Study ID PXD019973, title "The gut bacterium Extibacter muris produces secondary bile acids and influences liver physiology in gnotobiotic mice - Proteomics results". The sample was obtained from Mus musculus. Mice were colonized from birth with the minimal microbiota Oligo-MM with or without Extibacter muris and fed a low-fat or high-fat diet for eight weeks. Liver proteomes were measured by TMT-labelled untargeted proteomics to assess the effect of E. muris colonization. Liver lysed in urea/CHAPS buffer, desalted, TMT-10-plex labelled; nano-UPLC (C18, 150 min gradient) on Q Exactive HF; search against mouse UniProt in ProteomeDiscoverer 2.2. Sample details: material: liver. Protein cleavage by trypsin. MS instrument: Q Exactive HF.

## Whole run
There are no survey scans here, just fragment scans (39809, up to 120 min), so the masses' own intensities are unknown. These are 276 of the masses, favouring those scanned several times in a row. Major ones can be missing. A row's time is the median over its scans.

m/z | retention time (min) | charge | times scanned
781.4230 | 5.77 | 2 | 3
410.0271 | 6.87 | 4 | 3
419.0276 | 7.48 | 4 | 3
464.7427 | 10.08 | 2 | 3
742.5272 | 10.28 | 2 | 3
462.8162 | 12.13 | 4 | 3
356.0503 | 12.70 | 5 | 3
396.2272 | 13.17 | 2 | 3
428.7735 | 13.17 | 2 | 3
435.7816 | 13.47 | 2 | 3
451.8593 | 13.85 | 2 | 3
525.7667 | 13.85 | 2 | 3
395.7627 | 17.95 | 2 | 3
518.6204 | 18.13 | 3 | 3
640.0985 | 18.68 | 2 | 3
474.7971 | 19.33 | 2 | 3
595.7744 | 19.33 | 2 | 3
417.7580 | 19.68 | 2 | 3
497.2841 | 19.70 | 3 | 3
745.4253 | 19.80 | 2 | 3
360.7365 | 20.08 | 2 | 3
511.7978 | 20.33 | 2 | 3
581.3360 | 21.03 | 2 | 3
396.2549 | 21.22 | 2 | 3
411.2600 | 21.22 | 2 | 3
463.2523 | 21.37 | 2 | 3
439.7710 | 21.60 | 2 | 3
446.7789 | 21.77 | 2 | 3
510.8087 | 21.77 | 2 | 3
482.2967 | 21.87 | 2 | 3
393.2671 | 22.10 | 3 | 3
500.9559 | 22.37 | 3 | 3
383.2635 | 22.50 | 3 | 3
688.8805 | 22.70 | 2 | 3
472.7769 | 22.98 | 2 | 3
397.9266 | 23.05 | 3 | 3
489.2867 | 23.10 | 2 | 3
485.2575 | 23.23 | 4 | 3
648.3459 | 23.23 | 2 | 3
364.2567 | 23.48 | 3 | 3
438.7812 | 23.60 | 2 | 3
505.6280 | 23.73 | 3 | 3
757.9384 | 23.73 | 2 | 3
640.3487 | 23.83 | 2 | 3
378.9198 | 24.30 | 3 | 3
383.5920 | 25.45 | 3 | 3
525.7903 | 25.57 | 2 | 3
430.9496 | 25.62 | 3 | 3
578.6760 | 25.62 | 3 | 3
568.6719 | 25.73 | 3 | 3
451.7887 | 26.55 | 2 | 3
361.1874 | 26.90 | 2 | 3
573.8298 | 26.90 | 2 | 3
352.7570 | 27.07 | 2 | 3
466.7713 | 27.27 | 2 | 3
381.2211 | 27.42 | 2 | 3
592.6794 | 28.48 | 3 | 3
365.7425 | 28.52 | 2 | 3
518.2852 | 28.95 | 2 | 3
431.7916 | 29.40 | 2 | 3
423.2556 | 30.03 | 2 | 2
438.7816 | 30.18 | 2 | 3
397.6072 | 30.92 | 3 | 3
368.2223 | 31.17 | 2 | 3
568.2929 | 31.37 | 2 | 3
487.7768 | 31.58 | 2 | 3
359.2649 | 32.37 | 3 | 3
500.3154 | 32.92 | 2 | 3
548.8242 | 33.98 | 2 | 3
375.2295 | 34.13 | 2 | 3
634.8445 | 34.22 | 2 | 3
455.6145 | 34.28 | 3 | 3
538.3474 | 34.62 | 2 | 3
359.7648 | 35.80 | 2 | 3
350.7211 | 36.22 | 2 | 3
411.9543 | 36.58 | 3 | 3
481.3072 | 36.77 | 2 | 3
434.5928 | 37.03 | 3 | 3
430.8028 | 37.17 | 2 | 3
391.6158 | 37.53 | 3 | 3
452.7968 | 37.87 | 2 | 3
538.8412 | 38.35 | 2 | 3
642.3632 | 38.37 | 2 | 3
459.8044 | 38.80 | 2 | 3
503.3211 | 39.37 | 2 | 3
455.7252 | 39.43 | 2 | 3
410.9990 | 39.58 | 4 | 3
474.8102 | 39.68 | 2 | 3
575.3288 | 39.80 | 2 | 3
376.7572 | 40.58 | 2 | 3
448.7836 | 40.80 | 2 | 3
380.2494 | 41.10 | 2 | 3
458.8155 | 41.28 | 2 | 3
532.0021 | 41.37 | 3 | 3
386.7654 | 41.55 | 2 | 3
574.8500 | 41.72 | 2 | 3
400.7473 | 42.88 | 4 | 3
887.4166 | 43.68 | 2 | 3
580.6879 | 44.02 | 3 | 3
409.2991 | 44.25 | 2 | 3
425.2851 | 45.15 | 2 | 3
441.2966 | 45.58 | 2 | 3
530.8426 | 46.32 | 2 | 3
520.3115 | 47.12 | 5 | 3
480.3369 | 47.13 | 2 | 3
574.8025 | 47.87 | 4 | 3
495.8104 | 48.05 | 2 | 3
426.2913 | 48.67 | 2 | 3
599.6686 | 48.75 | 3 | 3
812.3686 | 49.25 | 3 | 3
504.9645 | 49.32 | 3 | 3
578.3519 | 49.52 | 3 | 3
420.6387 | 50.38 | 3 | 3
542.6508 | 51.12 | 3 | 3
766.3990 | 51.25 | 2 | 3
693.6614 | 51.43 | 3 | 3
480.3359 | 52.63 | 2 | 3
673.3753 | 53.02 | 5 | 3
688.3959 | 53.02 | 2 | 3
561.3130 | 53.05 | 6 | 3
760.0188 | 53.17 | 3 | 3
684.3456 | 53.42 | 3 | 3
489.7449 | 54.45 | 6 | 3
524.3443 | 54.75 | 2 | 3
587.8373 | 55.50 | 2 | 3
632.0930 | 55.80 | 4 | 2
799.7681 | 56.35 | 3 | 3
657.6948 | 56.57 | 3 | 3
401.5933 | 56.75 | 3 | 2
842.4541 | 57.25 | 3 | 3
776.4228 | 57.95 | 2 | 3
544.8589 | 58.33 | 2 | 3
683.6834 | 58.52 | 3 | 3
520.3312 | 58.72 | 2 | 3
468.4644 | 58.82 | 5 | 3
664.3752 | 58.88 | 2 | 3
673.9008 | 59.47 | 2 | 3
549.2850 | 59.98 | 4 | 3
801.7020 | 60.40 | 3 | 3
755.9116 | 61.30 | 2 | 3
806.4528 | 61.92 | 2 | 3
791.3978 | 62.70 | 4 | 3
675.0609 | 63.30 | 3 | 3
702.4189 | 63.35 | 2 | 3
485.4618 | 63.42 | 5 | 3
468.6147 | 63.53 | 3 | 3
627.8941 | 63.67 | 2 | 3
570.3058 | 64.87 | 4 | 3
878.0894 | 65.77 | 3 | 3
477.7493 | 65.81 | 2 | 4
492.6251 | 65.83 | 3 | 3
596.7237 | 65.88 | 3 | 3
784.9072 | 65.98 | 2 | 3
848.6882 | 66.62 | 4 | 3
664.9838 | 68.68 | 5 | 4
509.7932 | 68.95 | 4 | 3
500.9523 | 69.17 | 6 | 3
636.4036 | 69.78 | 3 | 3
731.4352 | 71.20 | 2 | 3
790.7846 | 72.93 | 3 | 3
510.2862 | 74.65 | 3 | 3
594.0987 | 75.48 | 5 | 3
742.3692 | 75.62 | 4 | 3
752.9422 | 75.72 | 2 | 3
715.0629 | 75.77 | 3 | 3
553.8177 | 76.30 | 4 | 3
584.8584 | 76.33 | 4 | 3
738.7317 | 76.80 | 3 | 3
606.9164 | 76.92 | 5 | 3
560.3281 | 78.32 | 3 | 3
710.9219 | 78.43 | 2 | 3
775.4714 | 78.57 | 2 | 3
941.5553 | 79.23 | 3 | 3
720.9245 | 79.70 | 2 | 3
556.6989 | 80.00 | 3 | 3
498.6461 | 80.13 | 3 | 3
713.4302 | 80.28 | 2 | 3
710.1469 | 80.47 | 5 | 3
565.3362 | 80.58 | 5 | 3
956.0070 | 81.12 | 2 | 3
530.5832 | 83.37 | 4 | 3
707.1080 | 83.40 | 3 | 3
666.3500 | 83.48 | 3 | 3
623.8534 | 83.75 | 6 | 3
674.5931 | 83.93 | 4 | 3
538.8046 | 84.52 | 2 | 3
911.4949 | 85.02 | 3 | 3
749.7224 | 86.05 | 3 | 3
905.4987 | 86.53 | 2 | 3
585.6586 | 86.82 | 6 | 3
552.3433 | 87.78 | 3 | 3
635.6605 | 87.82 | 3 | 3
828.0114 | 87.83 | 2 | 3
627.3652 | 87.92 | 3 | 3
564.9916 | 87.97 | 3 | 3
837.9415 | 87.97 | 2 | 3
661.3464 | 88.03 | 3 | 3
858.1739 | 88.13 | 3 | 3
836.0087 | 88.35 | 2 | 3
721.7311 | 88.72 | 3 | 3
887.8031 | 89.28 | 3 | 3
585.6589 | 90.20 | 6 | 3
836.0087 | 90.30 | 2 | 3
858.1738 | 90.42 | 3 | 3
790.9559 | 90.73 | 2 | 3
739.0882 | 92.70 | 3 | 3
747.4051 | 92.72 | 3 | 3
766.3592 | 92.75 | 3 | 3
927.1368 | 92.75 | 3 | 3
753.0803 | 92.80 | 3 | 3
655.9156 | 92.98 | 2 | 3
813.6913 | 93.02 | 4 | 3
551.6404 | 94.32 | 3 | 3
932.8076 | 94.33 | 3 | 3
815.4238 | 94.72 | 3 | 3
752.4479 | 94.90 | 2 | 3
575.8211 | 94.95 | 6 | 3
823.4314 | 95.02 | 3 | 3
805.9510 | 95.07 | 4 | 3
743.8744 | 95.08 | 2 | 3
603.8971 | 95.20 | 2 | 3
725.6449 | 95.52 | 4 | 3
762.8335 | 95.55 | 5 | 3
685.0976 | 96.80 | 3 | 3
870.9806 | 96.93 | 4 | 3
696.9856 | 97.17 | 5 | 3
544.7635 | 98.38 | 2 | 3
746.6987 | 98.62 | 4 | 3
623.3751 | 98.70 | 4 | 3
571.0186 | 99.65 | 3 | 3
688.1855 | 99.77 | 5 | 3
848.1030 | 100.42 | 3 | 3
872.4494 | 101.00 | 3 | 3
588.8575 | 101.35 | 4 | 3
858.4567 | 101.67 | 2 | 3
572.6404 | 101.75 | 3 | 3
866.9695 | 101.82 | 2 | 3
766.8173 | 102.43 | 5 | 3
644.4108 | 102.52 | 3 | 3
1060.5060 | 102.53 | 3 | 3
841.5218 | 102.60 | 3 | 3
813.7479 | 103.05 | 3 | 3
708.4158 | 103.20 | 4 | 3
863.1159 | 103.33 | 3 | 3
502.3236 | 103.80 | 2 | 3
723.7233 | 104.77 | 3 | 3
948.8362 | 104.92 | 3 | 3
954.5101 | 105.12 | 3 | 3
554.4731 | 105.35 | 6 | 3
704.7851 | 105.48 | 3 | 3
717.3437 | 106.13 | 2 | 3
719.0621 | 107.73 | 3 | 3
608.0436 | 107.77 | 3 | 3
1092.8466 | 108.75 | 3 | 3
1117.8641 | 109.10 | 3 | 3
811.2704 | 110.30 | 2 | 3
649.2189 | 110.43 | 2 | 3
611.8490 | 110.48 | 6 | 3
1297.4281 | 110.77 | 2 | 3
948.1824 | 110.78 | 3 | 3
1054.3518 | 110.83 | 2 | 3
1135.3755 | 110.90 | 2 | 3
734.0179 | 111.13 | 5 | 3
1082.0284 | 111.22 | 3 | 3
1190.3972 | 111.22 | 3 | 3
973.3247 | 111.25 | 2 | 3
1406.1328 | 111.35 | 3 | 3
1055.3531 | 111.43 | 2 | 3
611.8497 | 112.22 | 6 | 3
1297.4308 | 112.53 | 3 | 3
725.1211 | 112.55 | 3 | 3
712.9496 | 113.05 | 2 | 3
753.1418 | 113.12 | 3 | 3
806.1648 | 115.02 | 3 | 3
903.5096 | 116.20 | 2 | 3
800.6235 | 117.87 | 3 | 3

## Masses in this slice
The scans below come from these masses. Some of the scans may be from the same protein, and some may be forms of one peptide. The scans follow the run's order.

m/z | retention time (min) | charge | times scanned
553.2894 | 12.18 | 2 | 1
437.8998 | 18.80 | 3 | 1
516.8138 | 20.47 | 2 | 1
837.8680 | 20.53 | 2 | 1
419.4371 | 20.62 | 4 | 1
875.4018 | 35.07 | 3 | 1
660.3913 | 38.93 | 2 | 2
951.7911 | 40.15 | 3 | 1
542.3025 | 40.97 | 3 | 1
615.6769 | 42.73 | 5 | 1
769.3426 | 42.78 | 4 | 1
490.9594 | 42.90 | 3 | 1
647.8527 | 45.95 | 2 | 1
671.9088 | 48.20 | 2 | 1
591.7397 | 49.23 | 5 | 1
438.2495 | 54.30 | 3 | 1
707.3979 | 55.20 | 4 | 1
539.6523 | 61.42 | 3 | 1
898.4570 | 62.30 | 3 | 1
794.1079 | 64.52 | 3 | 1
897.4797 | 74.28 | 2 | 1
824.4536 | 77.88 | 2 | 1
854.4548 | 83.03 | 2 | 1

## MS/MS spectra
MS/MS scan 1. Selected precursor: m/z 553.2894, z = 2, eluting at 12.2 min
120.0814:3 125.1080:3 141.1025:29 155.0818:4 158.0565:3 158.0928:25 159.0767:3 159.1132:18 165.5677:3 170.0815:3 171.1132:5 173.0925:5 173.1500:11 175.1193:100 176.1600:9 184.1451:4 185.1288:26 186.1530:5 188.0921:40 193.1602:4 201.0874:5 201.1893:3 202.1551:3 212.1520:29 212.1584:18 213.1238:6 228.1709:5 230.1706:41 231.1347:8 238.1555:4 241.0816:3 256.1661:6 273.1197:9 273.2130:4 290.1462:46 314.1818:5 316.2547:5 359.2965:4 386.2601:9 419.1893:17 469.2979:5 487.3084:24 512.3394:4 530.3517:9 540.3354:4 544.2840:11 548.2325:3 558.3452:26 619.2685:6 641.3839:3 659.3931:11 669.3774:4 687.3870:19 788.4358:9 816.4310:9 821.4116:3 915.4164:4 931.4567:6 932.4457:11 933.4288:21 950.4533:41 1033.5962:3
Top hit: EK[TMT6plex]AEEDR [0.98]
Annotation: 158.0928 (y1-NH3) | 173.0925 (internal AE-CO) | 175.1193 (y1) | 201.0874 (internal AE) | 230.1706 (whole tag) | 273.1197 (y2-NH3) | 290.1462 (y2) | 419.1893 (y3) | 469.2979 (b2-H2O) | 487.3084 (b2) | 530.3517 (a3) | 540.3354 (b3-H2O) | 544.2840 (precursor-H2O^2) | 548.2325 (y4) | 558.3452 (b3) | 619.2685 (y5) | 659.3931 (a4) | 669.3774 (b4-H2O) | 687.3870 (b4) | 788.4358 (a5) | 816.4310 (b5) | 931.4567 (b6)

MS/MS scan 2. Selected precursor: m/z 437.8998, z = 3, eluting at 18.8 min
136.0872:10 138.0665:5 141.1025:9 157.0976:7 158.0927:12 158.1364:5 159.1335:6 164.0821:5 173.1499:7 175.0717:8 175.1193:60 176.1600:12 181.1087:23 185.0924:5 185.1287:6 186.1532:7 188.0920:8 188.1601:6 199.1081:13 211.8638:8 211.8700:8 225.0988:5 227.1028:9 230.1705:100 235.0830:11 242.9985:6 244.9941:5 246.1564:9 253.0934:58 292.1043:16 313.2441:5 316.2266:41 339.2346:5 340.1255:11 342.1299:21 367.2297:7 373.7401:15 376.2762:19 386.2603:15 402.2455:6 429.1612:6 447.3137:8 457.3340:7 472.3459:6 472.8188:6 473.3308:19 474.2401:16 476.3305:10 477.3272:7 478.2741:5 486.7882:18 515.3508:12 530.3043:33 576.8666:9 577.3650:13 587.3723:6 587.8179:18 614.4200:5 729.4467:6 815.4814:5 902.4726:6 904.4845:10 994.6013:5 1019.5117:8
Top hit: HDSPEDVK[TMT6plex]R [0.99]
Annotation: 158.0927 (y1-NH3) | 175.1193 (y1) | 225.0988 (a2) | 230.1705 (whole tag) | 235.0830 (b2-H2O) | 253.0934 (b2) | 316.2266 (y3^2) | 340.1255 (b3) | 342.1299 (internal PED) | 373.7401 (y4^2) | 429.1612 (internal DSPE) | 478.2741 (y6-NH3^2) | 486.7882 (y6^2) | 515.3508 (y2-NH3) | 530.3043 (y7^2) | 587.8179 (y8^2) | 614.4200 (y3-NH3) | 729.4467 (y4-NH3)

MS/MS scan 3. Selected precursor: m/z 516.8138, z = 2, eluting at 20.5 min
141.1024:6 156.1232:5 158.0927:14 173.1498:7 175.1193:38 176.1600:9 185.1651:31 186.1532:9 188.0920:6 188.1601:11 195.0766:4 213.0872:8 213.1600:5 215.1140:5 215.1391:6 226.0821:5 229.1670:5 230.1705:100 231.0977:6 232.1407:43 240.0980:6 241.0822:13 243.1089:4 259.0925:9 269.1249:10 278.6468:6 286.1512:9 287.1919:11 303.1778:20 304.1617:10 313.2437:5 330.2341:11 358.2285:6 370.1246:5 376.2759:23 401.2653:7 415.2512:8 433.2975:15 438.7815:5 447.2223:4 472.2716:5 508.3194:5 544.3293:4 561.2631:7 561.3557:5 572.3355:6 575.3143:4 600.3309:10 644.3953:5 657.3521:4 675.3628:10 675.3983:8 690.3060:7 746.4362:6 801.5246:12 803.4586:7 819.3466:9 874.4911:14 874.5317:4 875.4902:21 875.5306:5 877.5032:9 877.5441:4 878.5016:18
Top hit: [TMT6plex]-GAGGQGK[TMT6plex] [0.99]
Annotation: 230.1705 (whole tag) | 287.1919 (b1) | 330.2341 (a2) | 358.2285 (b2) | 376.2759 (y1) | 415.2512 (b3) | 433.2975 (y2) | 472.2716 (b4) | 544.3293 (y3-NH3) | 561.3557 (y3) | 572.3355 (a5) | 600.3309 (b5) | 657.3521 (b6) | 675.3983 (y5) | 746.4362 (y6)

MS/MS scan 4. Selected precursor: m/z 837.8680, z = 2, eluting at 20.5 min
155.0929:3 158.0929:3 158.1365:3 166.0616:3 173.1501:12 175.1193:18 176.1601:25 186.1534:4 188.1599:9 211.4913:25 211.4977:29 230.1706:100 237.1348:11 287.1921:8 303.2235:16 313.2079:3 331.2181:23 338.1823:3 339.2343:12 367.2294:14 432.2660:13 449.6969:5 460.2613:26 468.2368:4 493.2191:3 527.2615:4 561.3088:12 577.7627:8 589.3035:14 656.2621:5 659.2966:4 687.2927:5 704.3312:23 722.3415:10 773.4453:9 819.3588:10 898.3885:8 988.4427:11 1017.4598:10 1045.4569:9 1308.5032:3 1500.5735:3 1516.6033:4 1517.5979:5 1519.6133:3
Top hit: [TMT6plex]-HC[Carbamidomethyl]C[Carbamidomethyl]PGGFHC[Carbamidomethyl]SAR [0.99]
Annotation: 158.0929 (y1-NH3) | 175.1193 (y1) | 230.1706 (whole tag) | 339.2343 (a1) | 367.2294 (b1) | 449.6969 (b6^2) | 493.2191 (y4) | 527.2615 (b2) | 659.2966 (a3) | 687.2927 (b3) | 898.3885 (b6) | 988.4427 (y9) | 1017.4598 (a7) | 1045.4569 (b7) | 1308.5032 (y11)

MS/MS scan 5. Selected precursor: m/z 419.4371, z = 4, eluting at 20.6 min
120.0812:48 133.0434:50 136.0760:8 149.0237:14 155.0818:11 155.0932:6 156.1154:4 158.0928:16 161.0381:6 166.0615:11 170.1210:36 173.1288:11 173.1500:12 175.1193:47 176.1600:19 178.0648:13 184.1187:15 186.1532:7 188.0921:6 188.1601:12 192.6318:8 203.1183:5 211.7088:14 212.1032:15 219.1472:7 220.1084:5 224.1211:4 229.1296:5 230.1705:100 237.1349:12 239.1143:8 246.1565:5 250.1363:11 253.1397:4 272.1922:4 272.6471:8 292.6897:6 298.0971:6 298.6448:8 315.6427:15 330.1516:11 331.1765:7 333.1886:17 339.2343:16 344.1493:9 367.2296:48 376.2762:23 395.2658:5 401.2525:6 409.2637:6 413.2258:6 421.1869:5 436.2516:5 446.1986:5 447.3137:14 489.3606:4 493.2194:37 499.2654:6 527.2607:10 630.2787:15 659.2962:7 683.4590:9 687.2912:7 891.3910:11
The same neutral mass as scan 4, at another charge and at about the same time. The peaks in common include scan 4's b1, b2, b3, y1 and y4.
Top hit: [TMT6plex]-HC[Carbamidomethyl]C[Carbamidomethyl]PGGFHC[Carbamidomethyl]SAR [0.99]
Annotation: 120.0812 (immonium F) | 133.0434 (immonium C(cam)) | 158.0928 (y1-NH3) | 175.1193 (y1) | 184.1187 (b1^2) | 212.1032 (internal PGG) | 229.1296 (y2-NH3) | 230.1705 (whole tag) | 246.1565 (y2) | 315.6427 (y5^2) | 330.1516 (y9^3) | 333.1886 (y3) | 339.2343 (a1) | 344.1493 (b3^2) | 367.2296 (b1) | 421.1869 (b5^2) | 446.1986 (y8^2) | 493.2194 (y4) | 499.2654 (a2) | 527.2607 (b2) | 630.2787 (y5) | 659.2962 (a3) | 687.2912 (b3) | 891.3910 (y8)

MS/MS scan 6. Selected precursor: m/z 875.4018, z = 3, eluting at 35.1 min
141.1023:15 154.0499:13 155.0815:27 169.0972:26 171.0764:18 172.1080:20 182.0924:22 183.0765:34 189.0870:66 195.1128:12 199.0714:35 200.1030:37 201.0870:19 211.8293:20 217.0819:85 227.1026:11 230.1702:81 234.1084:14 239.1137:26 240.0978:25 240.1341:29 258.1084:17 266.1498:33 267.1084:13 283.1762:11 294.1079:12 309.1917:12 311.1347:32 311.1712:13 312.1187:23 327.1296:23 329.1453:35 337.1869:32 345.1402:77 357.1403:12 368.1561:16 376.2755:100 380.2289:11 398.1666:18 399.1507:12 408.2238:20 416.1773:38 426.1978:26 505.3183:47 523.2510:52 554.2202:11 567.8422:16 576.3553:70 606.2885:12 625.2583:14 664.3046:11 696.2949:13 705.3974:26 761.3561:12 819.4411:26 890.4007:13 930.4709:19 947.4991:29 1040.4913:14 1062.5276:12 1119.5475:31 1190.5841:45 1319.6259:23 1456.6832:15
Top hit: SEQAEPPAAADTHEAGDQNEAEK[TMT6plex] [0.99]
Annotation: 141.1023 (internal PA-CO) | 169.0972 (internal PA) | 172.1080 (internal QA-CO) | 183.0765 (internal AE-H2O) | 189.0870 (a2) | 195.1128 (internal PP) | 199.0714 (b2-H2O) | 200.1030 (internal QA) | 201.0870 (internal AE) | 217.0819 (b2) | 227.1026 (internal EP) | 230.1702 (whole tag) | 239.1137 (internal TH) | 240.0978 (internal EQ-H2O) | 240.1341 (internal PAA) | 258.1084 (internal EQ) | 266.1498 (internal PPA) | 267.1084 (internal HE) | 311.1347 (internal EQA-H2O) | 311.1712 (internal PAAA) | 327.1296 (b3-H2O) | 329.1453 (internal EQA) | 337.1869 (internal PPAA) | 345.1402 (b3) | 368.1561 (internal THE) | 376.2755 (y1) | 398.1666 (b4-H2O) | 399.1507 (b4-NH3) | 408.2238 (internal PPAAA) | 416.1773 (b4) | 426.1978 (internal QAEP) | 505.3183 (y2) | 523.2510 (y7-NH3^2) | 576.3553 (y3) | 705.3974 (y4) | 819.4411 (y5) | 930.4709 (y6-NH3) | 947.4991 (y6) | 1040.4913 (y18^2) | 1062.5276 (y7) | 1119.5475 (y8) | 1190.5841 (y9) | 1319.6259 (y10) | 1456.6832 (y11)

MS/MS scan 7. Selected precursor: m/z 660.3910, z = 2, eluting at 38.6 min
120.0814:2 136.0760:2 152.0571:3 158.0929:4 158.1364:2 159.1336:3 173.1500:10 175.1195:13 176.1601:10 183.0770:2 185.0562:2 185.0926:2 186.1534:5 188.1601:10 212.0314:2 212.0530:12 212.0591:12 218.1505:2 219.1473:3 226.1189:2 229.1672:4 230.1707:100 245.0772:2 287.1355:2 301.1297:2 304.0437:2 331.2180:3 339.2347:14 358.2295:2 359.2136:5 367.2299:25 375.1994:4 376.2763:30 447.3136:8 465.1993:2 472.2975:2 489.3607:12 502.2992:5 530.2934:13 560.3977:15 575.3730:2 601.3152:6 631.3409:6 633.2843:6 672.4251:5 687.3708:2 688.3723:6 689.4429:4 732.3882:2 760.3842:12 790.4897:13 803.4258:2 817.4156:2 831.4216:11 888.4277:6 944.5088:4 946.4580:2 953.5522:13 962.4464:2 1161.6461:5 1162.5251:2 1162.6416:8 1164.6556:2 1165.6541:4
Top hit: [TMT6plex]-HYTEAIK[TMT6plex] [0.99]
Annotation: 136.0760 (immonium Y) | 230.1707 (whole tag) | 339.2347 (a1) | 367.2299 (b1) | 376.2763 (y1) | 465.1993 (internal YTEA) | 489.3607 (y2) | 502.2992 (a2) | 530.2934 (b2) | 560.3977 (y3) | 631.3409 (b3) | 689.4429 (y4) | 732.3882 (a4) | 760.3842 (b4) | 790.4897 (y5) | 803.4258 (a5) | 831.4216 (b5) | 944.5088 (b6) | 953.5522 (y6)
Apparently also in the isolation window: [TMT6plex]-ELTDEEAER/2 at m/z 660.83, with 175.1195 (y1) | 375.1994 (y3) | 472.2975 (b2) | 633.2843 (y5) | 688.3723 (b4) | 817.4156 (b5) | 946.4580 (b6) | 962.4464 (y8)

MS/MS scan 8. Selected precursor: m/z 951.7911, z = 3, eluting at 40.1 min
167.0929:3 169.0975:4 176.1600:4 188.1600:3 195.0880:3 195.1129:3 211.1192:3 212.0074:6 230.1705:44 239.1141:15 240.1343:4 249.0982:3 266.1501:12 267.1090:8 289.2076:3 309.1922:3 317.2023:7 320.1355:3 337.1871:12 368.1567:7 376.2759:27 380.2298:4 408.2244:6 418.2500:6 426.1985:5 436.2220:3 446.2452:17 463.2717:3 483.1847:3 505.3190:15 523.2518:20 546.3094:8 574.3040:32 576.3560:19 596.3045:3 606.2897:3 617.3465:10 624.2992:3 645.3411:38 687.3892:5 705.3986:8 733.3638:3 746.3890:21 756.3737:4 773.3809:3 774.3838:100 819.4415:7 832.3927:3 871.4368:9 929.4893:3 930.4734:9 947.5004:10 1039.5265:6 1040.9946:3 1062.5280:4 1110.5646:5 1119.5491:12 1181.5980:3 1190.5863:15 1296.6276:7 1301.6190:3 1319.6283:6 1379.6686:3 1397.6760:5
Compared with scan 6, this peptide measures about 229.17 Da heavier. Recurring here: that scan's y3, y4, y5, y6, y7, y8, y9 and y10. Shifted by that mass: that scan's b2 to 446.2452, b3 to 574.3040, b4 to 645.3411.
Top hit: [TMT6plex]-SEQAEPPAAADTHEAGDQNEAEK[TMT6plex] [0.99]
Annotation: 169.0975 (internal PA) | 195.1129 (internal PP) | 211.1192 (internal TH-CO) | 230.1705 (whole tag) | 239.1141 (internal TH) | 240.1343 (internal PAA) | 249.0982 (internal HE-H2O) | 266.1501 (internal PPA) | 267.1090 (internal HE) | 289.2076 (a1) | 317.2023 (b1) | 337.1871 (internal PPAA) | 368.1567 (internal THE) | 376.2759 (y1) | 408.2244 (internal PPAAA) | 418.2500 (a2) | 426.1985 (internal QAEP) | 446.2452 (b2) | 483.1847 (internal DTHE) | 505.3190 (y2) | 523.2518 (y7-NH3^2) | 546.3094 (a3) | 574.3040 (b3) | 576.3560 (y3) | 617.3465 (a4) | 645.3411 (b4) | 687.3892 (y4-H2O) | 705.3986 (y4) | 746.3890 (a5) | 756.3737 (b5-H2O) | 774.3838 (b5) | 819.4415 (y5) | 832.3927 (b14^2) | 871.4368 (b6) | 929.4893 (y6-H2O) | 930.4734 (y6-NH3) | 947.5004 (y6) | 1039.5265 (b8) | 1062.5280 (y7) | 1110.5646 (b9) | 1119.5491 (y8) | 1181.5980 (b10) | 1190.5863 (y9) | 1296.6276 (b11) | 1301.6190 (y10-H2O) | 1319.6283 (y10) | 1379.6686 (b12-H2O) | 1397.6760 (b12)

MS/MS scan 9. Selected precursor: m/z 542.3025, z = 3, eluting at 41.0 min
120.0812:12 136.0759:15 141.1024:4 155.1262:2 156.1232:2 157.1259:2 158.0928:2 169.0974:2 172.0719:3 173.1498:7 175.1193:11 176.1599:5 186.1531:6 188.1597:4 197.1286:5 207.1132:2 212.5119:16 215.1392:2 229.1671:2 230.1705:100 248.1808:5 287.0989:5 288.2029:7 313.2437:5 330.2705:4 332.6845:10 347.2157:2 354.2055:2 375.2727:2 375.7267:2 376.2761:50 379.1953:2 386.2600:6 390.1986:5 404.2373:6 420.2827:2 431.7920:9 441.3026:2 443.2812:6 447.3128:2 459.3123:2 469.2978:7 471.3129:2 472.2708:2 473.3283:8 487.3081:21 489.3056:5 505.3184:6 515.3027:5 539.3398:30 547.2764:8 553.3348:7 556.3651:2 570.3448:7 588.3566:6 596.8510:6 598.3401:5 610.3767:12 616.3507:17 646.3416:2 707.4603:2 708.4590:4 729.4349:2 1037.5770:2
Top hit: EK[TMT6plex]ELGNDAYK[TMT6plex] [0.99]
Annotation: 136.0759 (immonium Y) | 230.1705 (whole tag) | 287.0989 (internal GND) | 376.2761 (y1) | 459.3123 (a2) | 469.2978 (b2-H2O) | 487.3081 (b2) | 539.3398 (y2) | 588.3566 (a3) | 598.3401 (b3-H2O) | 610.3767 (y3) | 616.3507 (b3) | 729.4349 (b4)

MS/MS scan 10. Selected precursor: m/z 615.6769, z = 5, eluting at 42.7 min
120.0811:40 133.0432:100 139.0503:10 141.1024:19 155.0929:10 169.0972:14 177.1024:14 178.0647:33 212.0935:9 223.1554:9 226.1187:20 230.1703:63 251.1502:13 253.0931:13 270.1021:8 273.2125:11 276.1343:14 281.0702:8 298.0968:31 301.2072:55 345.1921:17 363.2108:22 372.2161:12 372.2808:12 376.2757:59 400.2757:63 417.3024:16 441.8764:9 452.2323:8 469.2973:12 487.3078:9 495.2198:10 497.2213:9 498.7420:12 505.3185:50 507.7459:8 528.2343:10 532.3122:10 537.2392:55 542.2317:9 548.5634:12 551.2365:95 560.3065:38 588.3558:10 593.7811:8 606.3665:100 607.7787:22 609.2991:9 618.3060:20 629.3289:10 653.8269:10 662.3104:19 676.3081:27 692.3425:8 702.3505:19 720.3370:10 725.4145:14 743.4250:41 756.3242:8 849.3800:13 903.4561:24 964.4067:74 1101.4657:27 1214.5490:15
Top hit: [TMT6plex]-AVC[Carbamidomethyl]C[Carbamidomethyl]EDHIHC[Carbamidomethyl]C[Carbamidomethyl]PAGFQC[Carbamidomethyl]HTEK[TMT6plex] [0.99]
Annotation: 120.0811 (immonium F) | 133.0432 (immonium C(cam)) | 141.1024 (internal PA-CO) | 169.0972 (internal PA) | 223.1554 (internal HI-CO) | 226.1187 (internal PAG) | 230.1703 (whole tag) | 251.1502 (internal HI) | 253.0931 (internal DH) | 270.1021 (internal HC[Carbamidomethyl]-CO) | 273.2125 (a1) | 276.1343 (internal FQ) | 298.0968 (internal HC[Carbamidomethyl]) | 301.2072 (b1) | 363.2108 (y4-H2O^2) | 372.2161 (y4^2) | 372.2808 (a2) | 376.2757 (y1) | 400.2757 (b2) | 452.2323 (y5^2) | 487.3078 (y2-H2O) | 495.2198 (internal EDHI) | 505.3185 (y2) | 507.7459 (y6-NH3^2) | 532.3122 (a3) | 542.2317 (b7-H2O^2) | 551.2365 (b7^2) | 560.3065 (b3) | 588.3558 (y3-H2O) | 606.3665 (y3) | 607.7787 (b8^2) | 609.2991 (y8-H2O^2) | 618.3060 (y8^2) | 653.8269 (y9^2) | 676.3081 (b9^2) | 692.3425 (a4) | 702.3505 (y10^2) | 720.3370 (b4) | 725.4145 (y4-H2O) | 743.4250 (y4) | 756.3242 (b10^2) | 849.3800 (b5) | 903.4561 (y5) | 964.4067 (b6) | 1101.4657 (b7) | 1214.5490 (b8)

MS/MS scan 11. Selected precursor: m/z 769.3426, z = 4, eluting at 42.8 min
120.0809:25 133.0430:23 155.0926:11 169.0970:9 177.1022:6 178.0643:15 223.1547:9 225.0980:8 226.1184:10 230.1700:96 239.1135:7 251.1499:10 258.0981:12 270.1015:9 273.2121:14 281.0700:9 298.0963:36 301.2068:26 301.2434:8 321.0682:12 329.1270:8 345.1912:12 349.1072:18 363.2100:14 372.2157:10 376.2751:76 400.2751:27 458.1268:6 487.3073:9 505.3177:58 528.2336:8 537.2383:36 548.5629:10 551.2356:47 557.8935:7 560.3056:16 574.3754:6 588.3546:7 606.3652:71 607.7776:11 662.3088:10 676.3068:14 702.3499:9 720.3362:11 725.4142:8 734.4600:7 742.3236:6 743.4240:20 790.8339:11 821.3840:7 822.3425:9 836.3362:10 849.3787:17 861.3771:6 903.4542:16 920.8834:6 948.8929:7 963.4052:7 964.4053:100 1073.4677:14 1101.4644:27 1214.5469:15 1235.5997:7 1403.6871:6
Same neutral mass as scan 10, at another charge and at about the same time. The peaks in common include that scan's b9^2, y1, y2, y3, y4, y4^2, y5 and y10^2.
Top hit: [TMT6plex]-AVC[Carbamidomethyl]C[Carbamidomethyl]EDHIHC[Carbamidomethyl]C[Carbamidomethyl]PAGFQC[Carbamidomethyl]HTEK[TMT6plex] [0.99]
Annotation: 120.0809 (immonium F) | 133.0430 (immonium C(cam)) | 169.0970 (internal PA) | 223.1547 (internal HI-CO) | 226.1184 (internal PAG) | 230.1700 (whole tag) | 239.1135 (internal HT) | 251.1499 (internal HI) | 270.1015 (internal HC[Carbamidomethyl]-CO) | 273.2121 (a1) | 298.0963 (internal HC[Carbamidomethyl]) | 301.2068 (b1) | 321.0682 (internal C[Carbamidomethyl]C[Carbamidomethyl]) | 329.1270 (internal C[Carbamidomethyl]PA) | 363.2100 (y4-H2O^2) | 372.2157 (y4^2) | 376.2751 (y1) | 400.2751 (b2) | 458.1268 (internal HC[Carbamidomethyl]C[Carbamidomethyl]) | 487.3073 (y2-H2O) | 505.3177 (y2) | 551.2356 (b7^2) | 557.8935 (b11^3) | 560.3056 (b3) | 588.3546 (y3-H2O) | 606.3652 (y3) | 607.7776 (b8^2) | 676.3068 (b9^2) | 702.3499 (y10^2) | 720.3362 (b4) | 725.4142 (y4-H2O) | 743.4240 (y4) | 821.3840 (a5) | 836.3362 (b11^2) | 849.3787 (b5) | 903.4542 (y5) | 948.8929 (b14^2) | 964.4053 (b6) | 1073.4677 (a7) | 1101.4644 (b7) | 1214.5469 (b8) | 1235.5997 (y8) | 1403.6871 (y10)

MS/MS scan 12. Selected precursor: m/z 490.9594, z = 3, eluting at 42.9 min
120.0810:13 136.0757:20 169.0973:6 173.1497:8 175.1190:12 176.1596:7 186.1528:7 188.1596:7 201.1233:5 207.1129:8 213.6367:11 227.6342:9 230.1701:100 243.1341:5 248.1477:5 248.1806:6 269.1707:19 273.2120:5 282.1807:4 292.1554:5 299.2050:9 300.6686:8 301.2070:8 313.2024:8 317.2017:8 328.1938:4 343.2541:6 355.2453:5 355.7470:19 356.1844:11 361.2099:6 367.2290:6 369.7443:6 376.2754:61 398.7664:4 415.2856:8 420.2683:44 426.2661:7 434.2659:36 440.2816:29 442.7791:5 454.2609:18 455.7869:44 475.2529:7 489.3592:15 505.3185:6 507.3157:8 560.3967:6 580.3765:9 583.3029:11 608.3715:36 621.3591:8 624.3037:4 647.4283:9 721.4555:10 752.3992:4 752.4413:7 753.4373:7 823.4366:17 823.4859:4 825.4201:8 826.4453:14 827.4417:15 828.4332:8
Top hit: [TMT6plex]-SHEQLSALK[TMT6plex] [0.99]
Annotation: 227.6342 (b2^2) | 230.1701 (whole tag) | 292.1554 (b3^2) | 317.2017 (b1) | 356.1844 (b4^2) | 376.2754 (y1) | 426.2661 (a2) | 454.2609 (b2) | 489.3592 (y2) | 560.3967 (y3) | 583.3029 (b3) | 647.4283 (y4)

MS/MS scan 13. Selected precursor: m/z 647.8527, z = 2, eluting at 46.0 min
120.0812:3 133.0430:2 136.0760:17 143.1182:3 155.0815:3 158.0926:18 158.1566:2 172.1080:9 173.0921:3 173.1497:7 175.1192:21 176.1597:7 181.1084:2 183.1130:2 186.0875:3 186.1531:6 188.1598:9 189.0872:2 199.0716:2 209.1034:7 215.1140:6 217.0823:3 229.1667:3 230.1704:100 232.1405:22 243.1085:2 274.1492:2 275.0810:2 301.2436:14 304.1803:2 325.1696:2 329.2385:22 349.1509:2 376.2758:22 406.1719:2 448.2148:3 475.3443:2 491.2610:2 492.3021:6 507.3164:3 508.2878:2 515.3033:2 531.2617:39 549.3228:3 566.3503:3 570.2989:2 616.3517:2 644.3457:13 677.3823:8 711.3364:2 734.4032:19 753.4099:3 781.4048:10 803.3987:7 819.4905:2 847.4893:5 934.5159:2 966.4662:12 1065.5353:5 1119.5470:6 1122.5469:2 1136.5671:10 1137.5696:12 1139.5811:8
Top hit: [TMT6plex]-VYGQGLSEGR [0.99]
Annotation: 136.0760 (immonium Y) | 158.0926 (y1-NH3) | 175.1192 (y1) | 215.1140 (y2-NH3) | 230.1704 (whole tag) | 232.1405 (y2) | 243.1085 (internal GQG) | 301.2436 (a1) | 329.2385 (b1) | 349.1509 (internal YGQ) | 406.1719 (internal YGQG) | 448.2148 (y4) | 492.3021 (b2) | 549.3228 (b3) | 677.3823 (b4) | 734.4032 (b5) | 803.3987 (y8) | 819.4905 (a6) | 847.4893 (b6) | 934.5159 (b7) | 966.4662 (y9)

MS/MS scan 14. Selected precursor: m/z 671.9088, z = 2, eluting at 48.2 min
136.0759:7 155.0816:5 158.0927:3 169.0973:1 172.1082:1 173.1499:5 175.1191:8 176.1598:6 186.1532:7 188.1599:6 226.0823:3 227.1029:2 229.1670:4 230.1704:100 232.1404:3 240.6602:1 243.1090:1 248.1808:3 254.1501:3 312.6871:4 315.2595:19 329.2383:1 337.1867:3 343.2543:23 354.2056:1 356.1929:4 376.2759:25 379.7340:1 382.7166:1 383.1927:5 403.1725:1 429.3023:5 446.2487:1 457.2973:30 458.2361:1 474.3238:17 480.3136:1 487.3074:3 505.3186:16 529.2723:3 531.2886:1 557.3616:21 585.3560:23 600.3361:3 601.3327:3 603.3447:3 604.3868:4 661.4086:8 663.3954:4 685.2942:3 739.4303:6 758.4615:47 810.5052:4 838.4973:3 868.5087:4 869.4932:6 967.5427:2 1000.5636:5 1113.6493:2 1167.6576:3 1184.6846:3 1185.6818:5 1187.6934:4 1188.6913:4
Top hit: [TMT6plex]-LNQPGVEK[TMT6plex] [0.99]
Annotation: 155.0816 (internal PG) | 230.1704 (whole tag) | 243.1090 (internal NQ) | 254.1501 (internal PGV) | 315.2595 (a1) | 343.2543 (b1) | 376.2759 (y1) | 379.7340 (y5^2) | 383.1927 (internal PGVE) | 429.3023 (a2) | 457.2973 (b2) | 487.3074 (y2-H2O) | 505.3186 (y2) | 557.3616 (a3) | 585.3560 (b3) | 604.3868 (y3) | 661.4086 (y4) | 663.3954 (precursor-NH3^2) | 739.4303 (b5) | 758.4615 (y5) | 810.5052 (a6) | 838.4973 (b6) | 868.5087 (y6-H2O) | 869.4932 (y6-NH3) | 967.5427 (b7) | 1000.5636 (y7)

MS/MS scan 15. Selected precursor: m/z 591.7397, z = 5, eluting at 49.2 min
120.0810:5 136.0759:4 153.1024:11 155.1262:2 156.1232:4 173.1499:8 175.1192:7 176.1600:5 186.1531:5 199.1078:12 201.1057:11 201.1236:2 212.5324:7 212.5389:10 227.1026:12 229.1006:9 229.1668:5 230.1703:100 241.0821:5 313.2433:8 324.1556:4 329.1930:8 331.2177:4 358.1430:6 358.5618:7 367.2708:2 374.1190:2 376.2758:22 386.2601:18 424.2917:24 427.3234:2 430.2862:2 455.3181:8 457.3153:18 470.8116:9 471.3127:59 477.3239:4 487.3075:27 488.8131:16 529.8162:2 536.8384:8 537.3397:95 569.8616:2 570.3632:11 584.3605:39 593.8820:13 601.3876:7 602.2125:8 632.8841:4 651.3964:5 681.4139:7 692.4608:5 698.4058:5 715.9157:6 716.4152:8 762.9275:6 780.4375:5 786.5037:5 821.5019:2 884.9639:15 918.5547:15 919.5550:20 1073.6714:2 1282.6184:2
Top hit: K[TMT6plex]EPK[TMT6plex]PEPMEEDLPENK[TMT6plex]K[TMT6plex] [0.95]
Annotation: 199.1078 (internal EP-CO) | 201.1057 (internal PM-CO) | 227.1026 (internal EP) | 229.1006 (internal PM) | 230.1703 (whole tag) | 324.1556 (internal PEP) | 358.1430 (internal EPM) | 358.5618 (y5^3) | 367.2708 (y2^2) | 374.1190 (internal EED) | 376.2758 (y1) | 424.2917 (y3^2) | 427.3234 (internal PK[TMT6plex]-CO) | 455.3181 (internal PK[TMT6plex]) | 471.3127 (b4^2) | 487.3075 (b2) | 488.8131 (y4^2) | 537.3397 (y5^2) | 584.3605 (b3) | 593.8820 (y6^2) | 602.2125 (internal PMEED) | 632.8841 (b7^2) | 651.3964 (y7^2) | 681.4139 (internal EPK[TMT6plex]P) | 698.4058 (b8^2) | 715.9157 (y8^2) | 716.4152 (y8^2 M+1) | 762.9275 (b9^2) | 780.4375 (y9^2) | 884.9639 (b11^2) | 1073.6714 (y5)

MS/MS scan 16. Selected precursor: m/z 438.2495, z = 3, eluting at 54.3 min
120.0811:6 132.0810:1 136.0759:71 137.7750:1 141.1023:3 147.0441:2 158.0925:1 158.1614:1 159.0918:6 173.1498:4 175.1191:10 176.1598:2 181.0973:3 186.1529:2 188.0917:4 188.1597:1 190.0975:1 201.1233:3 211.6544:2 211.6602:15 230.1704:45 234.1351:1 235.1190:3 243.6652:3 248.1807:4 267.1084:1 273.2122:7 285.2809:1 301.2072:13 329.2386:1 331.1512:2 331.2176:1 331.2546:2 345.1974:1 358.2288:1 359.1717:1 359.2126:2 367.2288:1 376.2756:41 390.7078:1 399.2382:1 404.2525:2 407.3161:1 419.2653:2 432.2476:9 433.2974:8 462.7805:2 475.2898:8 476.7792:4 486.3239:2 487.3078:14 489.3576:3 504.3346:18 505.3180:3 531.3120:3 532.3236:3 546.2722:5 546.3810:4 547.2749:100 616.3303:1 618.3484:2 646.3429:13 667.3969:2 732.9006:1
Top hit: [TMT6plex]-AMDVYQK[TMT6plex] [0.99]
Annotation: 136.0759 (immonium Y) | 230.1704 (whole tag) | 273.2122 (a1) | 301.2072 (b1) | 376.2756 (y1) | 404.2525 (a2) | 432.2476 (b2) | 486.3239 (y2-H2O) | 487.3078 (y2-NH3) | 504.3346 (y2) | 547.2749 (b3) | 618.3484 (a4) | 646.3429 (b4) | 667.3969 (y3)

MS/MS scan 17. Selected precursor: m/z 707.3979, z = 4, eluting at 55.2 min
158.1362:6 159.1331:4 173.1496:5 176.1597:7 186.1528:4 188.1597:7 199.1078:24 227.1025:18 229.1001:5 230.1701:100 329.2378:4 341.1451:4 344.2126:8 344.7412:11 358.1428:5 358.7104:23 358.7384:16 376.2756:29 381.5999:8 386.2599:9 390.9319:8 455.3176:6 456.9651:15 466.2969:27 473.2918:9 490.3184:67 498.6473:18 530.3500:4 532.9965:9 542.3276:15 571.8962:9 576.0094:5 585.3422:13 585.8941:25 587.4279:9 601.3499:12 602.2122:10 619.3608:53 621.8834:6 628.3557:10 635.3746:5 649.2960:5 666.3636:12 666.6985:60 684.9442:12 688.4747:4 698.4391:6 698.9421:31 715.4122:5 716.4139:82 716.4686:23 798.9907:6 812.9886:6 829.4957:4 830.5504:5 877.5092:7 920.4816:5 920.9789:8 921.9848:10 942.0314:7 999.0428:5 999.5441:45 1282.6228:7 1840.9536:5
Top hit: [TMT6plex]-K[TMT6plex]EPK[TMT6plex]PEPMEEDLPENK[TMT6plex] [0.99]
Annotation: 199.1078 (internal EP-CO) | 227.1025 (internal EP) | 229.1001 (internal PM) | 230.1701 (whole tag) | 341.1451 (internal PEN) | 358.1428 (internal EPM) | 358.7104 (y4^2) | 358.7384 (b2^2) | 376.2756 (y1) | 390.9319 (b4^3) | 455.3176 (internal PK[TMT6plex]) | 466.2969 (b6^3) | 473.2918 (y2-NH3) | 490.3184 (y2) | 498.6473 (b7^3) | 542.3276 (b8^3) | 585.3422 (b9^3) | 585.8941 (b4^2) | 587.4279 (b1) | 601.3499 (y3-H2O) | 602.2122 (internal PMEED) | 619.3608 (y3) | 628.3557 (b10^3) | 666.6985 (b11^3) | 688.4747 (a2) | 698.9421 (b6^2) | 716.4139 (y4) | 716.4686 (b2) | 812.9886 (b8^2) | 829.4957 (y5) | 877.5092 (b9^2) | 942.0314 (b10^2) | 999.5441 (b11^2)

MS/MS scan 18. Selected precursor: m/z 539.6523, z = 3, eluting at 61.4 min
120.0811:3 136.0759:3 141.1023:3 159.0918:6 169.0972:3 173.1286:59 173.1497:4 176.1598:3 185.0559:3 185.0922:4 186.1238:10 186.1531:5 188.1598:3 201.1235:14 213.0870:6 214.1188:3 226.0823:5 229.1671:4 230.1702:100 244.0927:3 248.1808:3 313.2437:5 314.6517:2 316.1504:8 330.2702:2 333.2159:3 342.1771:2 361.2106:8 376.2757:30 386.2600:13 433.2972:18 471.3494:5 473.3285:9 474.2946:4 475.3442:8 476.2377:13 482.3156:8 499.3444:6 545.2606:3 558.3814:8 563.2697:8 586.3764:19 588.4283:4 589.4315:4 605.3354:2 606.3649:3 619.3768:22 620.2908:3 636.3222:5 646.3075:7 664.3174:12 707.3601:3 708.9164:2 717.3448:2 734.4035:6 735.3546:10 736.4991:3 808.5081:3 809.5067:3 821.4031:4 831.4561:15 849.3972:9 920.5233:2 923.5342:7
Top hit: TVDLK[TMT6plex]PDWGK[TMT6plex] [0.99]
Annotation: 159.0918 (immonium W) | 173.1286 (a2) | 201.1235 (b2) | 230.1702 (whole tag) | 316.1504 (b3) | 376.2757 (y1) | 433.2972 (y2) | 586.3764 (internal DLK[TMT6plex]) | 619.3768 (y3) | 708.9164 (y8^2) | 734.4035 (y4) | 831.4561 (y5)

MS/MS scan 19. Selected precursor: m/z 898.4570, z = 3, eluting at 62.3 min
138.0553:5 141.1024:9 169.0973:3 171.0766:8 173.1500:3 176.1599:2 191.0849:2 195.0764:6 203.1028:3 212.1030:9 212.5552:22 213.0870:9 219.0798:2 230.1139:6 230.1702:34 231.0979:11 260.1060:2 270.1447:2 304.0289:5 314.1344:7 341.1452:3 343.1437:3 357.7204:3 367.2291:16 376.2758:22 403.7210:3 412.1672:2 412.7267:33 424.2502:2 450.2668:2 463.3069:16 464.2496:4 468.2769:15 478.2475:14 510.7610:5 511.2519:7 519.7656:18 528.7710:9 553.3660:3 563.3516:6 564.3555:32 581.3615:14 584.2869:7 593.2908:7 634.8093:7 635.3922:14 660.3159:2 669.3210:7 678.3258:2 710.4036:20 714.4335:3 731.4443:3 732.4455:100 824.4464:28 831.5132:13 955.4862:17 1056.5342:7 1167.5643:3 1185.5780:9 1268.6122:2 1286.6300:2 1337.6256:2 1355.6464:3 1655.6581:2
Top hit: [TMT6plex]-HTIENMTETSMQTEVPATSK[TMT6plex] [0.99]
Annotation: 141.1024 (internal PA-CO) | 169.0973 (internal PA) | 191.0849 (internal SM-CO) | 203.1028 (internal TE-CO) | 212.1030 (internal QT-H2O) | 213.0870 (internal TE-H2O) | 219.0798 (internal SM) | 230.1139 (internal QT) | 230.1702 (whole tag) | 231.0979 (internal TE) | 260.1060 (internal MQ) | 270.1447 (internal PAT) | 357.7204 (y5-H2O^2) | 367.2291 (b1) | 376.2758 (y1) | 403.7210 (b5-H2O^2) | 412.7267 (b5^2) | 450.2668 (b2-H2O) | 463.3069 (y2) | 468.2769 (b2) | 478.2475 (b6^2) | 519.7656 (b7-H2O^2) | 528.7710 (b7^2) | 553.3660 (a3) | 563.3516 (b3-H2O) | 564.3555 (y3) | 581.3615 (b3) | 584.2869 (b8-H2O^2) | 593.2908 (b8^2) | 634.8093 (b9-H2O^2) | 635.3922 (y4) | 678.3258 (b10-H2O^2) | 710.4036 (b4) | 714.4335 (y5-H2O) | 732.4455 (y5) | 824.4464 (b5) | 831.5132 (y6) | 955.4862 (b6) | 1056.5342 (b7) | 1167.5643 (b8-H2O) | 1185.5780 (b8) | 1268.6122 (b9-H2O) | 1286.6300 (b9) | 1355.6464 (b10-H2O)

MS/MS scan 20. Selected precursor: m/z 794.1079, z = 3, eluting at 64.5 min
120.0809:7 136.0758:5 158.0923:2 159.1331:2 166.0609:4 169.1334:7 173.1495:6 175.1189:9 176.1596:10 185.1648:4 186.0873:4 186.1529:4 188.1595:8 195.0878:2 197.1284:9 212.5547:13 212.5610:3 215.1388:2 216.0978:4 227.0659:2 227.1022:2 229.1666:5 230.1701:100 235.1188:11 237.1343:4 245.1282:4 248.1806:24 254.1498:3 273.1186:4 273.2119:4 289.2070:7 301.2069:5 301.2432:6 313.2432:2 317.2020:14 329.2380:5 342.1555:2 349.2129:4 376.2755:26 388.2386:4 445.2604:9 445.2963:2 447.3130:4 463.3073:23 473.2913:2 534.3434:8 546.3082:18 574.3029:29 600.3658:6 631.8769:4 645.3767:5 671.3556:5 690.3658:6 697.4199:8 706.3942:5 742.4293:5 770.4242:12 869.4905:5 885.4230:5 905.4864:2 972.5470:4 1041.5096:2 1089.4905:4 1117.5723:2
Top hit: [TMT6plex]-SPFEVNVDK[TMT6plex]AQGDASK[TMT6plex] via the M+1 peak [0.98]
Annotation: 120.0809 (immonium F) | 230.1701 (whole tag) | 289.2070 (a1) | 317.2020 (b1) | 376.2755 (y1) | 445.2963 (y2-H2O) | 463.3073 (y2) | 534.3434 (y3) | 631.8769 (y8^2) | 690.3658 (b4) | 706.3942 (y5) | 905.4864 (y7) | 1117.5723 (b8)

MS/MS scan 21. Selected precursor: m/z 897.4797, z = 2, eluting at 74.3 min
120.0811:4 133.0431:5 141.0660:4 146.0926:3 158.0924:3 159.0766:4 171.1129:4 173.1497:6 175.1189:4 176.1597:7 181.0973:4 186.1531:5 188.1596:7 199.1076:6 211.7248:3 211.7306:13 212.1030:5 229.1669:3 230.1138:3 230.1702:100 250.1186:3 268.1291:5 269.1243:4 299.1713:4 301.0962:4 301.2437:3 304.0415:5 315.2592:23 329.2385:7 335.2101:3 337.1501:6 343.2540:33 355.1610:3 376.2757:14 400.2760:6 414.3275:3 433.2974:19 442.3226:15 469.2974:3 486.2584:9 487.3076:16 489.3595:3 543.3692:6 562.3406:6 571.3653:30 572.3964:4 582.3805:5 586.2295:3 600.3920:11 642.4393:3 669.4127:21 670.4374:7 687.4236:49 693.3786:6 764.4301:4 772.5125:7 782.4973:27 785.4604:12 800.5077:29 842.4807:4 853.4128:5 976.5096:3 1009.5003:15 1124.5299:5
Top hit: [TMT6plex]-IVEVN[Deamidated]GVC[Carbamidomethyl]MEGK[TMT6plex] [0.99]
Annotation: 133.0431 (immonium C(cam)) | 230.1702 (whole tag) | 315.2592 (a1) | 343.2540 (b1) | 376.2757 (y1) | 414.3275 (a2) | 433.2974 (y2) | 442.3226 (b2) | 543.3692 (a3) | 562.3406 (y3) | 571.3653 (b3) | 642.4393 (a4) | 670.4374 (b4) | 693.3786 (y4) | 785.4604 (b5) | 842.4807 (b6) | 853.4128 (y5) | 1009.5003 (y7) | 1124.5299 (y8)

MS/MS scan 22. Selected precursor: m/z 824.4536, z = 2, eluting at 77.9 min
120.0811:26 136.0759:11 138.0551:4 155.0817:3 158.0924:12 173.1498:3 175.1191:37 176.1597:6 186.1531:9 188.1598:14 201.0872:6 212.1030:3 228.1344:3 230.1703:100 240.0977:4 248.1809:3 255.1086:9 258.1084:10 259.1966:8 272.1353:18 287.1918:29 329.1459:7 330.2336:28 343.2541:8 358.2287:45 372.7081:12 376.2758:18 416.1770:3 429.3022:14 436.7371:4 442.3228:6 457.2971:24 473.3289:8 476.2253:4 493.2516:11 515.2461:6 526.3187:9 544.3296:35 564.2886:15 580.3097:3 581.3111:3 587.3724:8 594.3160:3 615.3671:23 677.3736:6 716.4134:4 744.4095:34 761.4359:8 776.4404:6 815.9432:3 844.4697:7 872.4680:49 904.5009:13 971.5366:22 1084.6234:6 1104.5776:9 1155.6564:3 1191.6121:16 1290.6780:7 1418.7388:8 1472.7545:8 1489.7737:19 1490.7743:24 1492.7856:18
Top hit: [TMT6plex]-GAVSAEQVIAGFNR [0.99]
Annotation: 120.0811 (immonium F) | 158.0924 (y1-NH3) | 175.1191 (y1) | 201.0872 (internal AE) | 228.1344 (internal QV) | 230.1703 (whole tag) | 240.0977 (internal EQ-H2O) | 258.1084 (internal EQ) | 259.1966 (a1) | 272.1353 (y2-NH3) | 287.1918 (b1) | 329.1459 (internal AEQ) | 330.2336 (a2) | 358.2287 (b2) | 416.1770 (internal SAEQ) | 429.3022 (a3) | 457.2971 (b3) | 476.2253 (y4-NH3) | 493.2516 (y4) | 526.3187 (b4-H2O) | 544.3296 (b4) | 564.2886 (y5) | 587.3724 (a5) | 615.3671 (b5) | 677.3736 (y6) | 716.4134 (a6) | 744.4095 (b6) | 776.4404 (y7) | 815.9432 (precursor-NH3^2) | 844.4697 (a7) | 872.4680 (b7) | 904.5009 (y8) | 971.5366 (b8) | 1084.6234 (b9) | 1104.5776 (y10) | 1155.6564 (b10) | 1191.6121 (y11) | 1290.6780 (y12)

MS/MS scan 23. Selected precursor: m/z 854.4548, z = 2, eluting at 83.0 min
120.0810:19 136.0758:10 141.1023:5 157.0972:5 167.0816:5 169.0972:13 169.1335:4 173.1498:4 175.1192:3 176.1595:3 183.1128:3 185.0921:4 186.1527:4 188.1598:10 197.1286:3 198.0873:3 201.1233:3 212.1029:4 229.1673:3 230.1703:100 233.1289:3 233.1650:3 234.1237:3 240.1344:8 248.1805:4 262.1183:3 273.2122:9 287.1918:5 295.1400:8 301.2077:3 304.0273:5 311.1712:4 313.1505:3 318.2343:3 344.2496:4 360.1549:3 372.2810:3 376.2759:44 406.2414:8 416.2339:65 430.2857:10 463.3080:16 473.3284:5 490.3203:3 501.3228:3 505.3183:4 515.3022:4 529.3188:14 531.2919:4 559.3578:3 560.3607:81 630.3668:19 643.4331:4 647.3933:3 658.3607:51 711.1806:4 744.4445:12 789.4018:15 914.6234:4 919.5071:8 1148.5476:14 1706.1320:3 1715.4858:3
Top hit: [TMT6plex]-ADIEMPFDPSK[TMT6plex] [0.99]
Annotation: 120.0810 (immonium F) | 157.0972 (internal PS-CO) | 167.0816 (internal PS-H2O) | 185.0921 (internal PS) | 230.1703 (whole tag) | 273.2122 (a1) | 301.2077 (b1) | 360.1549 (internal PFD) | 376.2759 (y1) | 416.2339 (b2) | 463.3080 (y2) | 501.3228 (a3) | 529.3188 (b3) | 560.3607 (y3) | 630.3668 (a4) | 658.3607 (b4) | 789.4018 (b5) | 919.5071 (y6) | 1148.5476 (b8)

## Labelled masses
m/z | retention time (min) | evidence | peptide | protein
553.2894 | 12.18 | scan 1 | EK[TMT6plex]AEEDR | Atp5if1
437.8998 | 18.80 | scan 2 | HDSPEDVK[TMT6plex]R | Stip1
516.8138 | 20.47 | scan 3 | [TMT6plex]-GAGGQGK[TMT6plex] | Flnb (or a close relative)
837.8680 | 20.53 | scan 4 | [TMT6plex]-HC[Carbamidomethyl]C[Carbamidomethyl]PGGFHC[Carbamidomethyl]SAR | Grn
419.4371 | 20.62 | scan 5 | [TMT6plex]-HC[Carbamidomethyl]C[Carbamidomethyl]PGGFHC[Carbamidomethyl]SAR | Grn
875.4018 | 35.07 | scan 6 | SEQAEPPAAADTHEAGDQNEAEK[TMT6plex] | Nherf1
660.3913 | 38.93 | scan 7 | [TMT6plex]-HYTEAIK[TMT6plex] | Stip1
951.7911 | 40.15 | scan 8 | [TMT6plex]-SEQAEPPAAADTHEAGDQNEAEK[TMT6plex] | Nherf1
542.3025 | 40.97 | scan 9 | EK[TMT6plex]ELGNDAYK[TMT6plex] | Stip1
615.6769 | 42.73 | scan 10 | [TMT6plex]-AVC[Carbamidomethyl]C[Carbamidomethyl]EDHIHC[Carbamidomethyl]C[Carbamidomethyl]PAGFQC[Carbamidomethyl]HTEK[TMT6plex] | Grn
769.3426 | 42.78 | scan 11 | [TMT6plex]-AVC[Carbamidomethyl]C[Carbamidomethyl]EDHIHC[Carbamidomethyl]C[Carbamidomethyl]PAGFQC[Carbamidomethyl]HTEK[TMT6plex] | Grn
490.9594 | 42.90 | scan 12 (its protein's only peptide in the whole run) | [TMT6plex]-SHEQLSALK[TMT6plex] | Zhx3 (rests on one peptide)
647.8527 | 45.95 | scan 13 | [TMT6plex]-VYGQGLSEGR | Flnb
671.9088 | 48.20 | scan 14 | [TMT6plex]-LNQPGVEK[TMT6plex] | Cobll1
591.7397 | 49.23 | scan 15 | K[TMT6plex]EPK[TMT6plex]PEPMEEDLPENK[TMT6plex]K[TMT6plex] | Stip1
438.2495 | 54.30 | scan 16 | [TMT6plex]-AMDVYQK[TMT6plex] | Stip1
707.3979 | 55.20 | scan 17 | [TMT6plex]-K[TMT6plex]EPK[TMT6plex]PEPMEEDLPENK[TMT6plex] | Stip1
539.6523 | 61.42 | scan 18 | TVDLK[TMT6plex]PDWGK[TMT6plex] | Stip1
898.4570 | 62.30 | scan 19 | [TMT6plex]-HTIENMTETSMQTEVPATSK[TMT6plex] | Cobll1
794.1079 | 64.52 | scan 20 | [TMT6plex]-SPFEVNVDK[TMT6plex]AQGDASK[TMT6plex] via the M+1 peak | Flnb
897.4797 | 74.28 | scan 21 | [TMT6plex]-IVEVN[Deamidated]GVC[Carbamidomethyl]MEGK[TMT6plex] | Nherf1
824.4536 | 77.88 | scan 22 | [TMT6plex]-GAVSAEQVIAGFNR | Pfdn2
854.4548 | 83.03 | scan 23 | [TMT6plex]-ADIEMPFDPSK[TMT6plex] | Flnb

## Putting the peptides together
- Scans 2, 7, 9, 15, 16, 17 and 18: 7 peptides of Stress-induced-phosphoprotein 1 (Stip1, Q60864). These scans cover residues 64-73, 207-223, 228-237, 382-388, 447-453 and 479-487 of its 543 residues.
- Scans 3, 13, 20 and 23: 4 peptides of Filamin-B (Flnb, Q80X90). These scans cover residues 341-356, 970-976, 1125-1135 and 2007-2016 of its 2602 residues. 1 of the peptides could also come from a close relative.
- Scans 4, 5, 10 and 11: 2 peptides of Progranulin (Grn, P28798). These scans cover residues 310-330 and 553-564 of its 589 residues.
- Scans 6, 8 and 21: 2 peptides of Na(+)/H(+) exchange regulatory cofactor NHE-RF1 (Nherf1, P70441). These scans cover residues 117-139 and 194-205 of its 355 residues.
- Scans 14 and 19: 2 peptides of Cordon-bleu protein-like 1 (Cobll1, Q3UMF0). These scans cover residues 673-680 and 851-870 of its 1273 residues.